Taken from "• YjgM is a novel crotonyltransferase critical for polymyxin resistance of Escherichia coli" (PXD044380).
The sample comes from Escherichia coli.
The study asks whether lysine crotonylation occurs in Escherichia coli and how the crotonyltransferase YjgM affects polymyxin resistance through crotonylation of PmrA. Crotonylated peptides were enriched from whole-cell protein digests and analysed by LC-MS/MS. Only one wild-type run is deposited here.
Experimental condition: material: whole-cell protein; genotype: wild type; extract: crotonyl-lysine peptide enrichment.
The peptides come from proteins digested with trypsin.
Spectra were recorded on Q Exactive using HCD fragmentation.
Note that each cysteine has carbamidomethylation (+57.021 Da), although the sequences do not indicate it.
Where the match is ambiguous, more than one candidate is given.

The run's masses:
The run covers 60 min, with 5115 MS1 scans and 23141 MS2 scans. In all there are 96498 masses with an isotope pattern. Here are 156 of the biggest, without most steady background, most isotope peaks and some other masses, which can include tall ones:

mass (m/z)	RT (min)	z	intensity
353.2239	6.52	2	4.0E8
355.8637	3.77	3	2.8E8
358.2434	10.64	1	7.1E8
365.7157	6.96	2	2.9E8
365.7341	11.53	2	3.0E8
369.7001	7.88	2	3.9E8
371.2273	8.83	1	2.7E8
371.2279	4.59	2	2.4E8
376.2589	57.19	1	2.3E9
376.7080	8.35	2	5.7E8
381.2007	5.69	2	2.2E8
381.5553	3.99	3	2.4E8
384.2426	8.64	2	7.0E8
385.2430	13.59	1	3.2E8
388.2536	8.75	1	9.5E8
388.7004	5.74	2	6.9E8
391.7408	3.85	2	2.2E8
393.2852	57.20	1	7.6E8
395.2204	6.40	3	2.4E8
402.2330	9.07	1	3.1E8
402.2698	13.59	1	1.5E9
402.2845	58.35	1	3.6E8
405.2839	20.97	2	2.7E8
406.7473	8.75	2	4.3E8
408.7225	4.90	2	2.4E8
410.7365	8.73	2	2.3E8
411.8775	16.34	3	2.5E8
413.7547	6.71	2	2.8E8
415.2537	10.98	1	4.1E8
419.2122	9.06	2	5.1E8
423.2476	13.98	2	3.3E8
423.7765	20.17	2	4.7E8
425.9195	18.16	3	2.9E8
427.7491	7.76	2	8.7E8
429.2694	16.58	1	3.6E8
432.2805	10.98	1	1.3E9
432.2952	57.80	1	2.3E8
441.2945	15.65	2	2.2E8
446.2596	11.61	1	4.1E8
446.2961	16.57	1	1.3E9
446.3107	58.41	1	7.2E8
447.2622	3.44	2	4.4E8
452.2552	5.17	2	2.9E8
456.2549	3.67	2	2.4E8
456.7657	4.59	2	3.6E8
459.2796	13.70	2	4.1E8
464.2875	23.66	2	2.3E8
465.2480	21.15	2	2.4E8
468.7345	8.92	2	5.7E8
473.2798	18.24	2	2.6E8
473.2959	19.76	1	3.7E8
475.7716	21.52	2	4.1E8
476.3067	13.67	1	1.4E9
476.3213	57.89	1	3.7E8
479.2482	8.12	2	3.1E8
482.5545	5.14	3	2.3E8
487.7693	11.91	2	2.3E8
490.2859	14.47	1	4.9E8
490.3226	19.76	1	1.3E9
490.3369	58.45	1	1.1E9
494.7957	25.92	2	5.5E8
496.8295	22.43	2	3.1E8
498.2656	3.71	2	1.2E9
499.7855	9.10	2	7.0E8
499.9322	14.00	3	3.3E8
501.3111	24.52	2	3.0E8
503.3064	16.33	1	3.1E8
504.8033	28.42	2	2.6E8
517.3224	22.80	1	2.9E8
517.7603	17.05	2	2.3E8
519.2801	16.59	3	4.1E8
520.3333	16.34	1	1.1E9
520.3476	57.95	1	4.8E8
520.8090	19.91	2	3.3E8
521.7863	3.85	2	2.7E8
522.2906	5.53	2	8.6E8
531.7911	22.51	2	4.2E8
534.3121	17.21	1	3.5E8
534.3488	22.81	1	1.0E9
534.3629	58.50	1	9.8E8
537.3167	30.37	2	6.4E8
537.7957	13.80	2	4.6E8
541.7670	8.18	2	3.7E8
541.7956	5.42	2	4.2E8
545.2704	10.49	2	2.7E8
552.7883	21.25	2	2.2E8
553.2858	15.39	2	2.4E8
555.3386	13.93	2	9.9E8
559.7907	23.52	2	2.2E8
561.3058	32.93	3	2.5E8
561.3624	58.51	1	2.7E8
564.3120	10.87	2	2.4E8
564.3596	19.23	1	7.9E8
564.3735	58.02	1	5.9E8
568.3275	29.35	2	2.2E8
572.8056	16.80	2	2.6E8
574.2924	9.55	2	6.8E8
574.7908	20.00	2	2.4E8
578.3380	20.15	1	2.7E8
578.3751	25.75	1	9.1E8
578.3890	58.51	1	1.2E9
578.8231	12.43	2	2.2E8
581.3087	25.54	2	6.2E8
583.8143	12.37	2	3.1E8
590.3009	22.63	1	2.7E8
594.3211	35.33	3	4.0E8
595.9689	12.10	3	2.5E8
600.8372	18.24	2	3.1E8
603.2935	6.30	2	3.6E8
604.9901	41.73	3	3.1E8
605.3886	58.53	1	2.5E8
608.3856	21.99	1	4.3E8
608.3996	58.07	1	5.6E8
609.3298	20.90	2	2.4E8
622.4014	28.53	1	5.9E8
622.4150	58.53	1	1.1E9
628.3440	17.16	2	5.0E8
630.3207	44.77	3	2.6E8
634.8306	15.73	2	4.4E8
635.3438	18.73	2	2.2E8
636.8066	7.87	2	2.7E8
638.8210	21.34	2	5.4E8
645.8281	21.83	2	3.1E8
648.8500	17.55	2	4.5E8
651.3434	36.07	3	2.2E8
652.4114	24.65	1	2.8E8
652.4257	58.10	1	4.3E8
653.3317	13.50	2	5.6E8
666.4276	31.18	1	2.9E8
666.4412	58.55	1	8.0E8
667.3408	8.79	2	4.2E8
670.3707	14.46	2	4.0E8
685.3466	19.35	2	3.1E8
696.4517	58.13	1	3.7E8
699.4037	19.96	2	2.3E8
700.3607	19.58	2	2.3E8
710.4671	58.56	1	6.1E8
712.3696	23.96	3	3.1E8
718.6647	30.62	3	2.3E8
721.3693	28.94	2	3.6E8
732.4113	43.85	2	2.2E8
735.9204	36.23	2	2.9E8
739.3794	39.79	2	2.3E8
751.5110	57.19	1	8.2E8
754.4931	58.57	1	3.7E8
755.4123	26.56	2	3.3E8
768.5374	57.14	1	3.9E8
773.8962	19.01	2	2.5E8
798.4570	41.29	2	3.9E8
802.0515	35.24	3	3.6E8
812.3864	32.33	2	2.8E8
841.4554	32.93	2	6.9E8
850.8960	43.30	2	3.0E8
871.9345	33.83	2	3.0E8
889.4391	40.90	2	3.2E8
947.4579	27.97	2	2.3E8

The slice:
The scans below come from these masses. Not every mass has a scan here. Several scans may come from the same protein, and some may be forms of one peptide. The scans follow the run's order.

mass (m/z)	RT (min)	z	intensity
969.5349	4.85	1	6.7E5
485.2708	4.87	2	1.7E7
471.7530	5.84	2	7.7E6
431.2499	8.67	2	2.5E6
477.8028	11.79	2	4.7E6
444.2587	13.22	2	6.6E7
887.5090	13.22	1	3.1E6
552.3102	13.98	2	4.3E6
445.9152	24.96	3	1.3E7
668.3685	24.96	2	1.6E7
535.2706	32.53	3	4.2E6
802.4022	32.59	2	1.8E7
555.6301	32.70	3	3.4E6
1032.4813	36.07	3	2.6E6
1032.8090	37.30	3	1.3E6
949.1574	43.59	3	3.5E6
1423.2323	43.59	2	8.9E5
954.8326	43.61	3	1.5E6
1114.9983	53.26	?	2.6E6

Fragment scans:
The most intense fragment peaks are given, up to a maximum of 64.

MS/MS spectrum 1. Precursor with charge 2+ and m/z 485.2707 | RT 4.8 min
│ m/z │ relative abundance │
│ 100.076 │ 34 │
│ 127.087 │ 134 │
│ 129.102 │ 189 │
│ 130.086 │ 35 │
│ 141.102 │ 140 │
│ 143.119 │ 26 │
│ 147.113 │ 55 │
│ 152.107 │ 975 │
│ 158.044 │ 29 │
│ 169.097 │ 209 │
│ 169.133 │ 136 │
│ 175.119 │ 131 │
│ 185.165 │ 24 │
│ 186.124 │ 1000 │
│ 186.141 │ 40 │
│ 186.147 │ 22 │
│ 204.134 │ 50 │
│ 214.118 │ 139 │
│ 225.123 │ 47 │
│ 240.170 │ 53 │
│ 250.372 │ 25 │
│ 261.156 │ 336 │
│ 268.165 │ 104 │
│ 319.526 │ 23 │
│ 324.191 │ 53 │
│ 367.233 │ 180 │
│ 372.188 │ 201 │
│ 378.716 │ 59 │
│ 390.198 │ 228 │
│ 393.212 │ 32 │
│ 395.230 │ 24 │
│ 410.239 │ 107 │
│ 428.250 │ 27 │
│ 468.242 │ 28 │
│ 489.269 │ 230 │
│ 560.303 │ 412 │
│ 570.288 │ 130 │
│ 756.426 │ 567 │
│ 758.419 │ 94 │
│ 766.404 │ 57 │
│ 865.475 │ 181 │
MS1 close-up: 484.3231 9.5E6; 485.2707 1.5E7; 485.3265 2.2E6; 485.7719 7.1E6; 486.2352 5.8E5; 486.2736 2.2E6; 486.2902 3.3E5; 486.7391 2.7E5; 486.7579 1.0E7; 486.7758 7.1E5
Best candidate: NVK[Crotonyl]AVEGGK
Estimated probability: 0.99
Matched peaks: y1-H2O 129.102, y1-NH3 130.086, y1 147.113, a2 186.124, y2 204.134, b2 214.118, internal K[Crotonyl]A-CO 240.170, y3 261.156, internal K[Crotonyl]A 268.165, internal VK[Crotonyl]A 367.233, y4-H2O 372.188, y7(2+) 378.716, y4 390.198, b3-NH3 393.212, b3 410.239, y8(2+) 428.250, y5 489.269, y6 560.303, y7 756.426, b7 766.404

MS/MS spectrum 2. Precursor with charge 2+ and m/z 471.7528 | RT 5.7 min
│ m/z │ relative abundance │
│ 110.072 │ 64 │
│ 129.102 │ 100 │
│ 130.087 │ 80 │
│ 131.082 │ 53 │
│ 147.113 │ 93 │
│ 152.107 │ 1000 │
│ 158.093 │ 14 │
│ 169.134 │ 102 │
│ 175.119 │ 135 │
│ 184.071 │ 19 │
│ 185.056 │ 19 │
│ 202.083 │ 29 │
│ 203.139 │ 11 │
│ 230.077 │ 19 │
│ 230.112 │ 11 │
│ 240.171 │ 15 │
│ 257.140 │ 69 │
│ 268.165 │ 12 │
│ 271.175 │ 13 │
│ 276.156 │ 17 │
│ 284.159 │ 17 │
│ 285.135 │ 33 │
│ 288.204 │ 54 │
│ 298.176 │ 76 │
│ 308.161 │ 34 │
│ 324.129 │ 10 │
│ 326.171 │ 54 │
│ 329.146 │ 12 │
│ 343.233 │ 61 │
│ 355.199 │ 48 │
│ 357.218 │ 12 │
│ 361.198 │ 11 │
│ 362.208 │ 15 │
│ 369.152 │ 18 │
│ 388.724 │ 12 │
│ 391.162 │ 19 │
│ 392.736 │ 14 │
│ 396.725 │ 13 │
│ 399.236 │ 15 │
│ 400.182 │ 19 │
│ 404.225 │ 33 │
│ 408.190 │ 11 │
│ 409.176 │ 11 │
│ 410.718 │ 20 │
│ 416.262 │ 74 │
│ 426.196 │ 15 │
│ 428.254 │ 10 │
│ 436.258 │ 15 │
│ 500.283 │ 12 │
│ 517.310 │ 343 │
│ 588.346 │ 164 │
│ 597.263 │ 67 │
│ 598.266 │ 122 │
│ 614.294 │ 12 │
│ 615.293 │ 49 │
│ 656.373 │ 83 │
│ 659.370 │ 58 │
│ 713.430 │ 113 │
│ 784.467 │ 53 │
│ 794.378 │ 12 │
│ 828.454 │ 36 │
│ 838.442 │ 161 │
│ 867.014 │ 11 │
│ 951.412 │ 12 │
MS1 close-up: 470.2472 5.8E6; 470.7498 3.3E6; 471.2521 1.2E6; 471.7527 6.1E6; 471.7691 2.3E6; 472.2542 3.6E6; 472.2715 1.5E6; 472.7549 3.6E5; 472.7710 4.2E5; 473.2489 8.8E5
Best candidate: NDK[Crotonyl]TQLR
Estimated probability: 0.99
Matched peaks: y1-NH3 158.093, y1 175.119, a2 202.083, b2 230.077, y2-NH3 271.175, y2 288.204, y5(2+) 357.218, y3-NH3 399.236, b3-H2O 408.190, b3-NH3 409.176, y3 416.262, b3 426.196, y4-NH3 500.283, y4 517.310, y5 713.430, y6 828.454

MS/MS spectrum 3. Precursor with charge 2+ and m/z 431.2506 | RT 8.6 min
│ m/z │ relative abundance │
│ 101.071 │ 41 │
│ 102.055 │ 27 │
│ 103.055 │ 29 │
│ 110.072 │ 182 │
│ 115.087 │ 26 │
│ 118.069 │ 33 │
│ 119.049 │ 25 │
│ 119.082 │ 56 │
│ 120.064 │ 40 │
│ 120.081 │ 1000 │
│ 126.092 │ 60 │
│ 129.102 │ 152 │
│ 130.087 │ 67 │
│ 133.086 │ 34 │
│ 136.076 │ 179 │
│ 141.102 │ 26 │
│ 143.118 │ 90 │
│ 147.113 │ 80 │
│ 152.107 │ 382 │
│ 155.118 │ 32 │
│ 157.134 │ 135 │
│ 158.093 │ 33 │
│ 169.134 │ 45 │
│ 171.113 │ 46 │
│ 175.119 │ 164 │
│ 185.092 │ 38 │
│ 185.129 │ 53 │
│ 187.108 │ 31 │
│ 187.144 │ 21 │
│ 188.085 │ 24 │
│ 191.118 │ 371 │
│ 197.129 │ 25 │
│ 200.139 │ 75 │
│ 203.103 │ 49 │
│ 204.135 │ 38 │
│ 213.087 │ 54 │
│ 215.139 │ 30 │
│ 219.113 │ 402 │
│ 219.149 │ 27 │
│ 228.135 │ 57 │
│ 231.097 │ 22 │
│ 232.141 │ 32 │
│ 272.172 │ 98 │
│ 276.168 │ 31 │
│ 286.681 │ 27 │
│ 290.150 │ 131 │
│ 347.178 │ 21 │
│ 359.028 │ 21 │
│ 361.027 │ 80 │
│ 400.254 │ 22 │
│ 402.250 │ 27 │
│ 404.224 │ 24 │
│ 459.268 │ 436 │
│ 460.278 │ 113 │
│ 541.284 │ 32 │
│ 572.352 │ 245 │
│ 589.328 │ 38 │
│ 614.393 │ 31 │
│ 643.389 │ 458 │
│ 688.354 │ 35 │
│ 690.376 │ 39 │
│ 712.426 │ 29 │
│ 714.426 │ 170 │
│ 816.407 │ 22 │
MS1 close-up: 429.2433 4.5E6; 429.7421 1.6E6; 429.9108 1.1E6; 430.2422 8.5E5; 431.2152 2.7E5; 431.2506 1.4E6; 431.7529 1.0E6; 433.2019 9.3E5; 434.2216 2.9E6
Best candidate: FAALGK[Acetyl]GR
Estimated probability: 0.90
Matched peaks: F immonium 120.081, K(ac)-NH3 immonium 126.092, K(ac) immonium 143.118, internal AL-CO 157.134, y1-NH3 158.093, internal LG 171.113, y1 175.119, internal AL 185.129, a2 191.118, internal GK[Acetyl]-CO 200.139, b2 219.113, internal GK[Acetyl] 228.135, y2 232.141, y5(2+) 286.681, b3 290.150, y3 402.250, y4 459.268, y5 572.352, y6 643.389, y7 714.426

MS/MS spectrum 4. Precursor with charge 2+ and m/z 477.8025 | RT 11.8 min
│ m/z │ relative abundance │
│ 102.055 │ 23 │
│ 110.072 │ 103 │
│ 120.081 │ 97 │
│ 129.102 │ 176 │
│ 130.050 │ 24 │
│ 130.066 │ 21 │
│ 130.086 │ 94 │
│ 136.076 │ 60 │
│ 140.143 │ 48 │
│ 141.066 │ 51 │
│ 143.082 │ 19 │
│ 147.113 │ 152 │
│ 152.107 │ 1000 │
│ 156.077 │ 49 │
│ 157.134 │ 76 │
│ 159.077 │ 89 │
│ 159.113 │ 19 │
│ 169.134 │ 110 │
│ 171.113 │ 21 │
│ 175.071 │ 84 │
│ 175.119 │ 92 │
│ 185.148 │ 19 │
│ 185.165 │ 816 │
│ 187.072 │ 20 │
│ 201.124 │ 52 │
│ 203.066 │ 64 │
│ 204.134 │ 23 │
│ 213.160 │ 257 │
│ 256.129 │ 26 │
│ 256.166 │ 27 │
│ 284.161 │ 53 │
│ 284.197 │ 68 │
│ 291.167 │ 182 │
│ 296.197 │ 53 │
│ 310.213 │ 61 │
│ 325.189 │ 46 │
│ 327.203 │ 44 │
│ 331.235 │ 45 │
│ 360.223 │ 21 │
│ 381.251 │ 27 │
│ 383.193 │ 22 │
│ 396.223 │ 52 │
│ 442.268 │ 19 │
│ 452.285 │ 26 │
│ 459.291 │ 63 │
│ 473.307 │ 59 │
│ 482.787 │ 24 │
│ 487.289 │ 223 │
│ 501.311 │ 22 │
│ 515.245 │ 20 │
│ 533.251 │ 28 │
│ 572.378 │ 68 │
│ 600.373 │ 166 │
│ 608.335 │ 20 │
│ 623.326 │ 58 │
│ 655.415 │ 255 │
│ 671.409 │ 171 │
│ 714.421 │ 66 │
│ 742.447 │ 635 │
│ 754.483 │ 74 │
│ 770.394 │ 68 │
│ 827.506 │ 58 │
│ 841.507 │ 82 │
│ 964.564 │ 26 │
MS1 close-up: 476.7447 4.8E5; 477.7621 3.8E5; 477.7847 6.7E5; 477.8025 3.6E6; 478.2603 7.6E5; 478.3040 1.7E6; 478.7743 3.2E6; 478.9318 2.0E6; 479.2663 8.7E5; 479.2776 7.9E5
Best candidate: LVAAIK[Crotonyl]SGK
Estimated probability: 0.99
Matched peaks: y1-H2O 129.102, y1-NH3 130.086, internal AA 143.082, y1 147.113, internal VA 171.113, a2 185.165, y2 204.134, b2 213.160, internal AAI 256.166, internal K[Crotonyl]S 284.161, b3 284.197, y3 291.167, internal IK[Crotonyl] 310.213, y6-H2O(2+) 327.203, internal AIK[Crotonyl] 381.251, internal AAIK[Crotonyl] 452.285, y4 487.289, y5 600.373, y6 671.409, y7 742.447, y8 841.507

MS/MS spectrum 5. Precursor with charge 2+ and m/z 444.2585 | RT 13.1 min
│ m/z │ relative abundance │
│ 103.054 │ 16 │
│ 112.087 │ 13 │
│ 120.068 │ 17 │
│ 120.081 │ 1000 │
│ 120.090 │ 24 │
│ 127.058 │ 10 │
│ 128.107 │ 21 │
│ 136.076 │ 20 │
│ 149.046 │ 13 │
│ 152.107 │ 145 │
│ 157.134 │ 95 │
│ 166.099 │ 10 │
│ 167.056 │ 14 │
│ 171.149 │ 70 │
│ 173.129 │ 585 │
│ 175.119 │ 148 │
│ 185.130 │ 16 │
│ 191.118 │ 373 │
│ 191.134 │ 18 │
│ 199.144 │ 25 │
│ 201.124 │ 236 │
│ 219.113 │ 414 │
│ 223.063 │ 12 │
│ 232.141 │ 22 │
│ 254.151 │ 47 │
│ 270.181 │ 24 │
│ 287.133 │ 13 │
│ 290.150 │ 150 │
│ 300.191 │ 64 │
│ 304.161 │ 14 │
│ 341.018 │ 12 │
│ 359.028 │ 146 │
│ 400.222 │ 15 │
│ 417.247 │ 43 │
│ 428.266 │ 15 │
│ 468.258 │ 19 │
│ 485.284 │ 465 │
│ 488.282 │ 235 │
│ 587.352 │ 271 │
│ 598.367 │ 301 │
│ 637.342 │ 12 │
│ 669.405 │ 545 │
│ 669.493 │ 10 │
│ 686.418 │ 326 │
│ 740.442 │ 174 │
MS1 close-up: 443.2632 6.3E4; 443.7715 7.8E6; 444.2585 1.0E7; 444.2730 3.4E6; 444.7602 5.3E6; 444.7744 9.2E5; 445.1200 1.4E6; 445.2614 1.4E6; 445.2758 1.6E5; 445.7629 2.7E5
Against scan 3, the neutral mass is about 26.02 Da heavier. The peaks in common include that scan's b2, b3, y1 and y2. Moved by the same mass: that scan's y3 to 428.266, y4 to 485.284, y5 to 598.367, y6 to 669.405, y7 to 740.442.
Best candidate: FAALGK[Crotonyl]GR
Estimated probability: 0.99
Matched peaks: R-NH3 immonium 112.087, F immonium 120.081, internal AL-CO 157.134, y1 175.119, internal AL 185.130, a2 191.118, b2 219.113, y2 232.141, internal GK[Crotonyl] 254.151, b3 290.150, y3 428.266, y4-NH3 468.258, y4 485.284, y5 598.367, y6 669.405, y7 740.442
Probable second peptide in the scan: SIVVAIER [z=2] - b2 201.124, b3 300.191, y2 304.161, y3 417.247, y4 488.282, y5 587.352, y6 686.418

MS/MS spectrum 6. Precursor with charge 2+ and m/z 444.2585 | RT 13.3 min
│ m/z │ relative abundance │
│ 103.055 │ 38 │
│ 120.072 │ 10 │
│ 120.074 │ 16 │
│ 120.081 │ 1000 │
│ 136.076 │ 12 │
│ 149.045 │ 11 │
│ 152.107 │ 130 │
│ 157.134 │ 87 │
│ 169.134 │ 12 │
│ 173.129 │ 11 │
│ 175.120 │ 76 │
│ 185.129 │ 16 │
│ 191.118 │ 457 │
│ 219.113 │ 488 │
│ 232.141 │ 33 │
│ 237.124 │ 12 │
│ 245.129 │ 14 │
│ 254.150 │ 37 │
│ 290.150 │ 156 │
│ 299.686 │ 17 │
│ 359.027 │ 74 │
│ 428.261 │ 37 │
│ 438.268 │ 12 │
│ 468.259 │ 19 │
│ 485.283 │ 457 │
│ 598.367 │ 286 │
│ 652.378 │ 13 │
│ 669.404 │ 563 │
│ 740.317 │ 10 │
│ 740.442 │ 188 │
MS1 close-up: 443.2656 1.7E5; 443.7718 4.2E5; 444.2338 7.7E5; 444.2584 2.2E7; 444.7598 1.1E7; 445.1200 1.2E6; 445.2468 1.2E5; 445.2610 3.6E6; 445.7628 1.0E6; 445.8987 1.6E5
Same precursor as scan 5 and at about the same time. Shared peaks include that scan's b3, y1, y2, y3, y4, y5, y6 and y7.
Best candidate: FAALGK[Crotonyl]GR
Estimated probability: 0.99
Matched peaks: F immonium 120.081, internal AL-CO 157.134, y1 175.120, internal AL 185.129, a2 191.118, b2 219.113, y2 232.141, internal GK[Crotonyl] 254.150, b3 290.150, y5(2+) 299.686, y3 428.261, internal ALGK[Crotonyl] 438.268, y4-NH3 468.259, y4 485.283, y5 598.367, y6-NH3 652.378, y6 669.404, y7 740.442

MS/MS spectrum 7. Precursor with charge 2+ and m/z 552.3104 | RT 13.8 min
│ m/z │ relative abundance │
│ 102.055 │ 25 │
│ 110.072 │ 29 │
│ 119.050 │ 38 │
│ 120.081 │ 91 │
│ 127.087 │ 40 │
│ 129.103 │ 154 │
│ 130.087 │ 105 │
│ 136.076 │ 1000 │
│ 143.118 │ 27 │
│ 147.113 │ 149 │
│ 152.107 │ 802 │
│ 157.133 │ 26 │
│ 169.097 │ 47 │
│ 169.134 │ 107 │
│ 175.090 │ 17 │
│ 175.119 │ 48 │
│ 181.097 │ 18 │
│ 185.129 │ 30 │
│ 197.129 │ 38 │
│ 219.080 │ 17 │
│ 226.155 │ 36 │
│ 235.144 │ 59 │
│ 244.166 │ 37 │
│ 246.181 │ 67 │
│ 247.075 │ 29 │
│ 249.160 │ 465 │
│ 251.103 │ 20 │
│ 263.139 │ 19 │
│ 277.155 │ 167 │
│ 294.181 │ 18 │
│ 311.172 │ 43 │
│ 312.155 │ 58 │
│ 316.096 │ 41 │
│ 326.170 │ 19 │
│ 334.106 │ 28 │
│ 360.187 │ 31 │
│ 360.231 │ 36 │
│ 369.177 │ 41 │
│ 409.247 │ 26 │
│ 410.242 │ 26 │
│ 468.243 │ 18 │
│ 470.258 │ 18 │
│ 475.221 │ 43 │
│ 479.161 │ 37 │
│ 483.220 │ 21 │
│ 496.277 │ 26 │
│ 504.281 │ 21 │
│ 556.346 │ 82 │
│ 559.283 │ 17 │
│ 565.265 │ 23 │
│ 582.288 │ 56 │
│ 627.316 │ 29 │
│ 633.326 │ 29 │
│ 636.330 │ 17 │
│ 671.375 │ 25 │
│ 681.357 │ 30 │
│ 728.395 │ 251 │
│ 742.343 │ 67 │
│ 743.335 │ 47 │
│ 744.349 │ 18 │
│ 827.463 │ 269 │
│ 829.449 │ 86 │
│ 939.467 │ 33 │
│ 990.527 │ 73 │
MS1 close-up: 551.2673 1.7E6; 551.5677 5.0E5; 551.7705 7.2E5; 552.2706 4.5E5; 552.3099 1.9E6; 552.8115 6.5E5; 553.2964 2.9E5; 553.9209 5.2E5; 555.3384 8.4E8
Best candidate: IYVGDK[Crotonyl]NVK
Estimated probability: 0.90
Matched peaks: y1-H2O 129.103, y1-NH3 130.087, Y immonium 136.076, y1 147.113, internal YV-CO 235.144, y2 246.181, a2 249.160, internal YV 263.139, b2 277.155, internal K[Crotonyl]N 311.172, internal DK[Crotonyl] 312.155, internal GDK[Crotonyl] 369.177, internal K[Crotonyl]NV 410.242, internal VGDK[Crotonyl] 468.243, internal GDK[Crotonyl]N 483.220, y4 556.346, y5 671.375, y6 728.395, y7 827.463, y8 990.527

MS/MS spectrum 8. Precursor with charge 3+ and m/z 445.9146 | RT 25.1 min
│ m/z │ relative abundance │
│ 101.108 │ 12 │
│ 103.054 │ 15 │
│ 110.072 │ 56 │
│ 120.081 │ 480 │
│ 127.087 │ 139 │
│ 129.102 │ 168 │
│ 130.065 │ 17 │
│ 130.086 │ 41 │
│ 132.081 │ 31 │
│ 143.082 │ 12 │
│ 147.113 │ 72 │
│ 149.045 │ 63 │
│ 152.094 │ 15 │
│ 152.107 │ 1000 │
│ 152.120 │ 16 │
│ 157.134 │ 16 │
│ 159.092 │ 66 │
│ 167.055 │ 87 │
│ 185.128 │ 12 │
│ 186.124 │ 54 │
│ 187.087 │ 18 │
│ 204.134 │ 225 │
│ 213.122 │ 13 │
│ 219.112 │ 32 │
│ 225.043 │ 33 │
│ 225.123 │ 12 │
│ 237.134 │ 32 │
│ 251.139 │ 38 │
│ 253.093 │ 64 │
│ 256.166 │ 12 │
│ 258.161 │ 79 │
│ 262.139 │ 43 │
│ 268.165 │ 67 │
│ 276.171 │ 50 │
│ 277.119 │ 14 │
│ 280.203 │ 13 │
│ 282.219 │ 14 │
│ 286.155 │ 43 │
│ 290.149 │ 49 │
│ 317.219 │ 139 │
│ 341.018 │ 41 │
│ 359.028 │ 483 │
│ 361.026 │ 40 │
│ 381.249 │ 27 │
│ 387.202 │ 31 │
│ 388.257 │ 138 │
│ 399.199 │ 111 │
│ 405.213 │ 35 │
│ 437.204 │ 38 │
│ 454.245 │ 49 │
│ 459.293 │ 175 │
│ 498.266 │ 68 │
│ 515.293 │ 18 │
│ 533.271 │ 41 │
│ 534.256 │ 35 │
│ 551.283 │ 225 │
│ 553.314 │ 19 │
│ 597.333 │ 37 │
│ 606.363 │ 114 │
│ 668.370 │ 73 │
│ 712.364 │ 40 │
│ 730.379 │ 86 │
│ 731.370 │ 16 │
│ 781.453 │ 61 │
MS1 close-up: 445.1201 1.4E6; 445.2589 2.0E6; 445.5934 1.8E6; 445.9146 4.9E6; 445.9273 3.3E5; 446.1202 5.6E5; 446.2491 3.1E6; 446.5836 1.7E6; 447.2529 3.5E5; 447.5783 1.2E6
Best candidate: KFEEK[Crotonyl]FAALGK
Estimated probability: 0.99
Matched peaks: a1 101.108, F immonium 120.081, y1-H2O 129.102, y1-NH3 130.086, y1 147.113, y2-H2O 186.124, y2 204.134, internal AAL 256.166, b2-H2O 258.161, b2 276.171, internal FAA 290.149, y3 317.219, b3-H2O 387.202, y4 388.257, b3 405.213, y5 459.293, b4 534.256, y6 606.363, p(2+) 668.370, b5-H2O 712.364, b5 730.379

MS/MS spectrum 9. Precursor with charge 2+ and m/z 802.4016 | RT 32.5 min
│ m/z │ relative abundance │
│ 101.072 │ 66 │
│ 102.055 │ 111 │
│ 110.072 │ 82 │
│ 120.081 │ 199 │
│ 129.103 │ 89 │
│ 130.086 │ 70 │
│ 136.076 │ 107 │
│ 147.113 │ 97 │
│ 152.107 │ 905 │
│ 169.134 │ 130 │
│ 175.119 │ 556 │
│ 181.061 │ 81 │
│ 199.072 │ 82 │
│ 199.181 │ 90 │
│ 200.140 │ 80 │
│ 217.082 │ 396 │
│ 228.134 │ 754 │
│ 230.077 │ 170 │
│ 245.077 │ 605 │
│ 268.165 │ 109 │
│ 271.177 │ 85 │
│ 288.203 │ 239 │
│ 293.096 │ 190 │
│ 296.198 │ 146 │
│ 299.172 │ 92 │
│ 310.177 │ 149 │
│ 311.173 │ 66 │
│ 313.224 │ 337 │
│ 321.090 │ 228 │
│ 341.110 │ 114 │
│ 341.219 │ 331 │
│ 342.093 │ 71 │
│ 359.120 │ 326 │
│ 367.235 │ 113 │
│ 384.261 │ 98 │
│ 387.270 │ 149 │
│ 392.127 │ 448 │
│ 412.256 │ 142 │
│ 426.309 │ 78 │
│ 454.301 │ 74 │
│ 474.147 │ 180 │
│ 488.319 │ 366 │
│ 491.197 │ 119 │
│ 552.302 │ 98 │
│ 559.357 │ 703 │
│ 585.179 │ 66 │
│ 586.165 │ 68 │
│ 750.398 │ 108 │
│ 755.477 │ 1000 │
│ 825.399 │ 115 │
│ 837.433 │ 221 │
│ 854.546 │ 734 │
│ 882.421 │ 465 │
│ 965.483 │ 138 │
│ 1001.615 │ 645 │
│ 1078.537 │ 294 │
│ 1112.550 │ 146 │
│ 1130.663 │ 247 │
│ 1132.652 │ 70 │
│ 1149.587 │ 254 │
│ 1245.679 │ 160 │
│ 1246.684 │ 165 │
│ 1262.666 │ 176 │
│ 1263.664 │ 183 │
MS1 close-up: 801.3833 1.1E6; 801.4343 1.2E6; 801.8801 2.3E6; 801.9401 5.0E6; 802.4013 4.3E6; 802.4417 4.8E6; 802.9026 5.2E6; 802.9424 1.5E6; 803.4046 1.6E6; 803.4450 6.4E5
Best candidate: DENDEFVK[Crotonyl]ATVIR
Estimated probability: 0.99
Matched peaks: E immonium 102.055, F immonium 120.081, y1 175.119, a2 217.082, internal ND 230.077, b2 245.077, internal K[Crotonyl]A 268.165, y2-NH3 271.177, y2 288.203, internal VK[Crotonyl] 296.198, b3-H2O 341.110, b3-NH3 342.093, b3 359.120, internal VK[Crotonyl]A 367.235, y3 387.270, b4 474.147, y4 488.319, y5 559.357, b5-H2O 585.179, b5-NH3 586.165, y6 755.477, y7 854.546, y8 1001.615, y9 1130.663, y10 1245.679, y10+i 1246.684

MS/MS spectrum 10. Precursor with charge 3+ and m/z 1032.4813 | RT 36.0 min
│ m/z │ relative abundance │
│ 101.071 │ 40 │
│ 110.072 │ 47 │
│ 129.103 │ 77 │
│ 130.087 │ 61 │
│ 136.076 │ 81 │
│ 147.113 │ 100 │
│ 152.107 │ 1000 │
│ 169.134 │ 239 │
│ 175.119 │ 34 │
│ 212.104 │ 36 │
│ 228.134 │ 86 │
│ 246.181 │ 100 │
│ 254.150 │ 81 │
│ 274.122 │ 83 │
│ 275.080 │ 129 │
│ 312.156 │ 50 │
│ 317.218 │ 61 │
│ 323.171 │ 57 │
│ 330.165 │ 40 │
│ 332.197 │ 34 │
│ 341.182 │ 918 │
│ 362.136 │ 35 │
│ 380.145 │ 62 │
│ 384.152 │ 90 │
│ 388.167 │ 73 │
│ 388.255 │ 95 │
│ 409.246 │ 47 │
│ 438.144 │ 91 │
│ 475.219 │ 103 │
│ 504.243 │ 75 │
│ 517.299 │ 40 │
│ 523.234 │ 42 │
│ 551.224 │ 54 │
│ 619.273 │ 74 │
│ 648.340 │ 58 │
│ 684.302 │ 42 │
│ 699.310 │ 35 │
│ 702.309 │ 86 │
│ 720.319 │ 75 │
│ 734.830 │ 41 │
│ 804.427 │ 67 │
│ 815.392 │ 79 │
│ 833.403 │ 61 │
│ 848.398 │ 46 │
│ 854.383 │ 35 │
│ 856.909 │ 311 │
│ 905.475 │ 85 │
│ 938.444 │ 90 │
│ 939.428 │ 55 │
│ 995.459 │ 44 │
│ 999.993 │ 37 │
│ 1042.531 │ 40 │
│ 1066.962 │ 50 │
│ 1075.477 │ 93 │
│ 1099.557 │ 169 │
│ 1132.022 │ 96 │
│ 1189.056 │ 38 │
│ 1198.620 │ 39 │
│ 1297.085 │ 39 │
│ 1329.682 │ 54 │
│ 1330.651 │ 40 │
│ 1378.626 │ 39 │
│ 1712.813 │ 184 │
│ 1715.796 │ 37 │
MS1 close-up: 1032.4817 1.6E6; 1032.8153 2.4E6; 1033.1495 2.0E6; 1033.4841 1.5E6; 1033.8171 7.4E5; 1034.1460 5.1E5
Best candidate: SGK[Crotonyl]YDTIICNYPNGDMVGHTGVMEAAVK
Estimated probability: 0.99
Matched peaks: H immonium 110.072, y1-H2O 129.103, y1-NH3 130.087, Y immonium 136.076, y1 147.113, internal PN 212.104, y2 246.181, internal GK[Crotonyl] 254.150, internal IC 274.122, internal CN 275.080, internal DTI-H2O 312.156, y3 317.218, b3-H2O 323.171, internal DTI 330.165, b3 341.182, internal YDT-H2O 362.136, internal YDT 380.145, internal PNGD 384.152, internal ICN 388.167, y4 388.255, internal CNY 438.144, internal K[Crotonyl]YD 475.219, b4 504.243, y5 517.299, b5 619.273, y6 648.340, b6-H2O 702.309, b6 720.319, y8 804.427, b7-H2O 815.392, b7 833.403, y17-NH3(2+) 848.398, y17(2+) 856.909, y9 905.475, y18(2+) 938.444, y19(2+) 995.459, y10 1042.531, y20-NH3(2+) 1066.962, y20(2+) 1075.477, y11 1099.557, y21(2+) 1132.022, y12 1198.620, y17 1712.813

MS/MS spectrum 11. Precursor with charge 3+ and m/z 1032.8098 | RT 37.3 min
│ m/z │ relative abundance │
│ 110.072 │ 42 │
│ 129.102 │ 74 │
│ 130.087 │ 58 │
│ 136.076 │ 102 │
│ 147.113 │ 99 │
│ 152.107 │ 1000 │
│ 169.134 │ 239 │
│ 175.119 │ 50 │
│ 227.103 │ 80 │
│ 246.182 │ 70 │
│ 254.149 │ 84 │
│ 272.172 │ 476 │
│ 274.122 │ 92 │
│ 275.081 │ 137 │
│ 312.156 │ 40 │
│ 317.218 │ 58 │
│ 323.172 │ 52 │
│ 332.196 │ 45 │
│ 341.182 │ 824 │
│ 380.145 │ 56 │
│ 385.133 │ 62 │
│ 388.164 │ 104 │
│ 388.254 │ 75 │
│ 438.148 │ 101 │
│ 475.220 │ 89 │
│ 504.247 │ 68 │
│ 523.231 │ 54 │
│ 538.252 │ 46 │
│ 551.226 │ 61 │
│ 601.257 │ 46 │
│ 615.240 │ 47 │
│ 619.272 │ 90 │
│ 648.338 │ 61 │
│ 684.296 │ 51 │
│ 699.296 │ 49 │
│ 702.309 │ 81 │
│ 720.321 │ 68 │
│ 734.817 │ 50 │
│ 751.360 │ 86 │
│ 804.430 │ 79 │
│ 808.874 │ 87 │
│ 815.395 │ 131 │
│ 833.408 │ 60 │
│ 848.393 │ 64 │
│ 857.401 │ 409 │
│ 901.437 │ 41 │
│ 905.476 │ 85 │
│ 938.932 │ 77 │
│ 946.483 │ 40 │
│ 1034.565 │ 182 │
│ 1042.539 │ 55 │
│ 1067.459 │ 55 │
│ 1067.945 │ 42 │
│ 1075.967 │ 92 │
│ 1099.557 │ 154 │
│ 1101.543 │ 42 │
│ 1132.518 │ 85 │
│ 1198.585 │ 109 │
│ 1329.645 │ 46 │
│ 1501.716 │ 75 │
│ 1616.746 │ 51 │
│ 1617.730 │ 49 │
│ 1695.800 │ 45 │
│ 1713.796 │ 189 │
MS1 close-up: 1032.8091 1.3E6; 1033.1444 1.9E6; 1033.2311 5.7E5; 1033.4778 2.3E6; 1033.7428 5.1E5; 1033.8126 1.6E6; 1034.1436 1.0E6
Relative to scan 10, this peptide measures about 0.99 Da heavier. Shared peaks include that scan's y2, y3, y4, y6, y8, y9, y10 and y11. Shifted by that mass, divided by the ion's charge: scan 10's y17 to 1713.796, y17(2+) to 857.401, y18(2+) to 938.932, y20(2+) to 1075.967, y21(2+) to 1132.518.
Best candidate: SGK[Crotonyl]YDTIICNYPN[Deamidated]GDMVGHTGVMEAAVK
Estimated probability: 0.90
Matched peaks: H immonium 110.072, y1-H2O 129.102, y1-NH3 130.087, Y immonium 136.076, y1 147.113, y2 246.182, internal GK[Crotonyl] 254.149, internal IC 274.122, internal CN 275.081, y3 317.218, b3-H2O 323.172, b3 341.182, internal YDT 380.145, internal PN[Deamidated]GD 385.133, internal ICN 388.164, y4 388.254, internal CNY 438.148, internal K[Crotonyl]YD 475.220, b4 504.247, internal ICNY 551.226, b5-H2O 601.257, internal PN[Deamidated]GDMV 615.240, b5 619.272, y6 648.338, b6-H2O 702.309, b6 720.321, y15(2+) 751.360, y8 804.430, y16(2+) 808.874, b7-H2O 815.395, b7 833.408, y17-H2O(2+) 848.393, y17(2+) 857.401, y9 905.476, y18(2+) 938.932, b8 946.483, y10 1042.539, y20-NH3(2+) 1067.459, y20(2+) 1075.967, y11 1099.557, y21(2+) 1132.518, y15 1501.716, y16 1616.746, y17 1713.796

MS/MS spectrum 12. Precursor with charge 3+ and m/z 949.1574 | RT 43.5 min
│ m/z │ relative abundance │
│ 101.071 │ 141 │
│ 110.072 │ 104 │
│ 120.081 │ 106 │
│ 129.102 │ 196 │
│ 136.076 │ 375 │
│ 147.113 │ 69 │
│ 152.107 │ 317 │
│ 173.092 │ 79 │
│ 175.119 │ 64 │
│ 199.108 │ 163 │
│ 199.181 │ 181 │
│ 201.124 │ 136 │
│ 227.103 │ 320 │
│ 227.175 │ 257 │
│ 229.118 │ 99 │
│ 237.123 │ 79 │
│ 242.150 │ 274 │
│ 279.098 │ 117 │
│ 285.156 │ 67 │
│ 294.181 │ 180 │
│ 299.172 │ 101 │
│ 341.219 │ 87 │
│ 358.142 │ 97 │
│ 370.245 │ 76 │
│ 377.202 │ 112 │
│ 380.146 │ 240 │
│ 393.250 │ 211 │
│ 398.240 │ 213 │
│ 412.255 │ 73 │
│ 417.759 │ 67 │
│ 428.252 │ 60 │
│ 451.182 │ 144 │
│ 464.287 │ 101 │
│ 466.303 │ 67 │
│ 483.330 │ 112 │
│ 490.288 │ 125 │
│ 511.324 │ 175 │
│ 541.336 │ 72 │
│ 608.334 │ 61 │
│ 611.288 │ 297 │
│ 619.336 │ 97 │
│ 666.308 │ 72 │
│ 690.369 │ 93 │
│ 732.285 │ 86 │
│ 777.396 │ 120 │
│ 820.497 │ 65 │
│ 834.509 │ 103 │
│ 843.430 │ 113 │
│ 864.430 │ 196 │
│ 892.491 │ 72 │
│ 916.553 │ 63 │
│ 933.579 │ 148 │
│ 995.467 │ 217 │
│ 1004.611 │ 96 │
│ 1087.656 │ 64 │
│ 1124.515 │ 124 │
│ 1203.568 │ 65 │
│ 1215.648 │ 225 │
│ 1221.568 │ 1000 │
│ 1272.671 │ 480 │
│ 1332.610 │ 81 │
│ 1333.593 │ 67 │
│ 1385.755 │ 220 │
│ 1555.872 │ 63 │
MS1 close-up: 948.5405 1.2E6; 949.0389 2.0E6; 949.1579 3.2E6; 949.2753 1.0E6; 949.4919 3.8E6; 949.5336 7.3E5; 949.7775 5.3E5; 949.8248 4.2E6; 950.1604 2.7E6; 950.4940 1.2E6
Best candidate: ILINSPK[Crotonyl]VATYDLQPEMSSAELTEK
Estimated probability: 0.99
Matched peaks: Q immonium 101.071, y1-H2O 129.102, Y immonium 136.076, y1 147.113, internal AT 173.092, internal PE-CO 199.108, a2 199.181, internal DL-CO 201.124, internal PE 227.103, b2 227.175, internal DL 229.118, internal LQ 242.150, internal YD 279.098, internal PK[Crotonyl] 294.181, internal LIN 341.219, internal PEM 358.142, y3 377.202, internal TYD 380.146, internal PK[Crotonyl]V 393.250, b7(2+) 417.759, internal LINS 428.252, internal ATYD 451.182, internal PK[Crotonyl]VA 464.287, y4 490.288, b5 541.336, y11(2+) 611.288, y5 619.336, y12-H2O(2+) 666.308, y6 690.369, y7 777.396, b7 834.509, y8 864.430, b8-NH3 916.553, b8 933.579, y9 995.467, b9 1004.611, b10-H2O 1087.656, y10 1124.515, y11-H2O 1203.568, y11 1221.568, y12-NH3 1332.610

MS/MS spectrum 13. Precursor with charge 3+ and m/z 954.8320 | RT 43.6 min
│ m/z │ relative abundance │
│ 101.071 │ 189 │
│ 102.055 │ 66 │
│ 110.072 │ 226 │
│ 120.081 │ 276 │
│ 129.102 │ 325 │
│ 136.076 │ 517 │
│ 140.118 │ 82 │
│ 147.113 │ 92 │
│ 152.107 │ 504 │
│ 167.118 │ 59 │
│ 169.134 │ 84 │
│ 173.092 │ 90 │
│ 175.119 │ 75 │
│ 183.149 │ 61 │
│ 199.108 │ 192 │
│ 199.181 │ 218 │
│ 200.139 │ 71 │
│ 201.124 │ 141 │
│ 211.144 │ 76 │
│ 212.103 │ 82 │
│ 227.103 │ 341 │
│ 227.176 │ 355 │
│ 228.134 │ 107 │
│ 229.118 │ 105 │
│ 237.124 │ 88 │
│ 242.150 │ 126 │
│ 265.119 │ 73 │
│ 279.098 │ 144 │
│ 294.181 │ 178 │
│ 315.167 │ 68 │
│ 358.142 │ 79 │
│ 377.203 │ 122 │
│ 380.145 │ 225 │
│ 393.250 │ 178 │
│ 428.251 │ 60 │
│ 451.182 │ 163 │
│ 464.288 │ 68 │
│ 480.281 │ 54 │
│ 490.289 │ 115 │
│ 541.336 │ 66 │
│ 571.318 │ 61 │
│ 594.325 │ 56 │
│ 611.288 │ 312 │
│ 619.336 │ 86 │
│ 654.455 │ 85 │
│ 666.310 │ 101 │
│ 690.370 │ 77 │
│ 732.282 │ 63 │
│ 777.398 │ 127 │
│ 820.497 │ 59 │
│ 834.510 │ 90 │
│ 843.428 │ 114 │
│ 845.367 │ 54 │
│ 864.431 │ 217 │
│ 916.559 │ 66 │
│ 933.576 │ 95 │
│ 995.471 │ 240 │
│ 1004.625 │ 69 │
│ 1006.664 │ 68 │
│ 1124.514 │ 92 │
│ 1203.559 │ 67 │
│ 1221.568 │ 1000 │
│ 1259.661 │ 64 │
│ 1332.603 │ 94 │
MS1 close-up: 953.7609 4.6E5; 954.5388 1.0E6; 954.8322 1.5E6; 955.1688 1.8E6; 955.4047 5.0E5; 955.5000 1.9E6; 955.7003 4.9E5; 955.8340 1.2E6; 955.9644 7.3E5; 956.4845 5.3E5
Best candidate: ILINSP[Oxidation]K[Crotonyl]VATYDLQPEMSSAELTEK isolated at M+1
Estimated probability: 0.90
Matched peaks: Q immonium 101.071, E immonium 102.055, y1-H2O 129.102, Y immonium 136.076, y1 147.113, internal AT 173.092, internal PE-CO 199.108, a2 199.181, internal IN-CO 200.139, internal DL-CO 201.124, internal PE 227.103, b2 227.176, internal IN 228.134, internal DL 229.118, internal TY-CO 237.124, internal LQ 242.150, internal TY 265.119, internal YD 279.098, internal INS 315.167, internal PEM 358.142, y3 377.203, internal TYD 380.145, internal LINS 428.251, internal ATYD 451.182, internal P[Oxidation]K[Crotonyl]VA 480.281, y4 490.289, b5 541.336, y11(2+) 611.288, y5 619.336, y12-H2O(2+) 666.310, y6 690.370, y7 777.398, y8 864.431, y9 995.471, y10 1124.514, y11-H2O 1203.559, y11 1221.568, y12-NH3 1332.603

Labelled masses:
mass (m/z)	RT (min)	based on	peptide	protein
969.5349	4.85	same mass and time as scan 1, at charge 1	NVK[Crotonyl]AVEGGK	gpmI
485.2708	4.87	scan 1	NVK[Crotonyl]AVEGGK	gpmI
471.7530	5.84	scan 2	NDK[Crotonyl]TQLR	gpmI
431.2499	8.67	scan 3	FAALGK[Acetyl]GR	gpmI
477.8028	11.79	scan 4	LVAAIK[Crotonyl]SGK	gpmI
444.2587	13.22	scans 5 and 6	FAALGK[Crotonyl]GR	gpmI
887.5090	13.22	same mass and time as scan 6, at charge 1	FAALGK[Crotonyl]GR	gpmI
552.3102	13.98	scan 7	IYVGDK[Crotonyl]NVK	gpmI
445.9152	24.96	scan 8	KFEEK[Crotonyl]FAALGK	gpmI
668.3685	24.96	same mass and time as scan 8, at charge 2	KFEEK[Crotonyl]FAALGK	gpmI
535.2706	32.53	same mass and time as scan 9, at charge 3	DENDEFVK[Crotonyl]ATVIR	gpmI
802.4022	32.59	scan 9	DENDEFVK[Crotonyl]ATVIR	gpmI
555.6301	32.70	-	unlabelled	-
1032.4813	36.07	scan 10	SGK[Crotonyl]YDTIICNYPNGDMVGHTGVMEAAVK	gpmI
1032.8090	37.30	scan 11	SGK[Crotonyl]YDTIICNYPN[Deamidated]GDMVGHTGVMEAAVK	gpmI
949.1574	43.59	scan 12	ILINSPK[Crotonyl]VATYDLQPEMSSAELTEK	gpmI
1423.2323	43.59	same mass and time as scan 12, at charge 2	ILINSPK[Crotonyl]VATYDLQPEMSSAELTEK	gpmI
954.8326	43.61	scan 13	ILINSP[Oxidation]K[Crotonyl]VATYDLQPEMSSAELTEK isolated at M+1	gpmI
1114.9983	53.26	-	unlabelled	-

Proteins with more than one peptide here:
- Scans 1, 2, 3, 4, 5, 6, 7, 8, 9, 10, 11, 12 and 13: 9 peptides of 2,3-bisphosphoglycerate-independent phosphoglycerate mutase (gpmI, P37689). These scans cover residues 168-180, 230-242, 324-330, 358-416 and 471-485 of its 514 residues.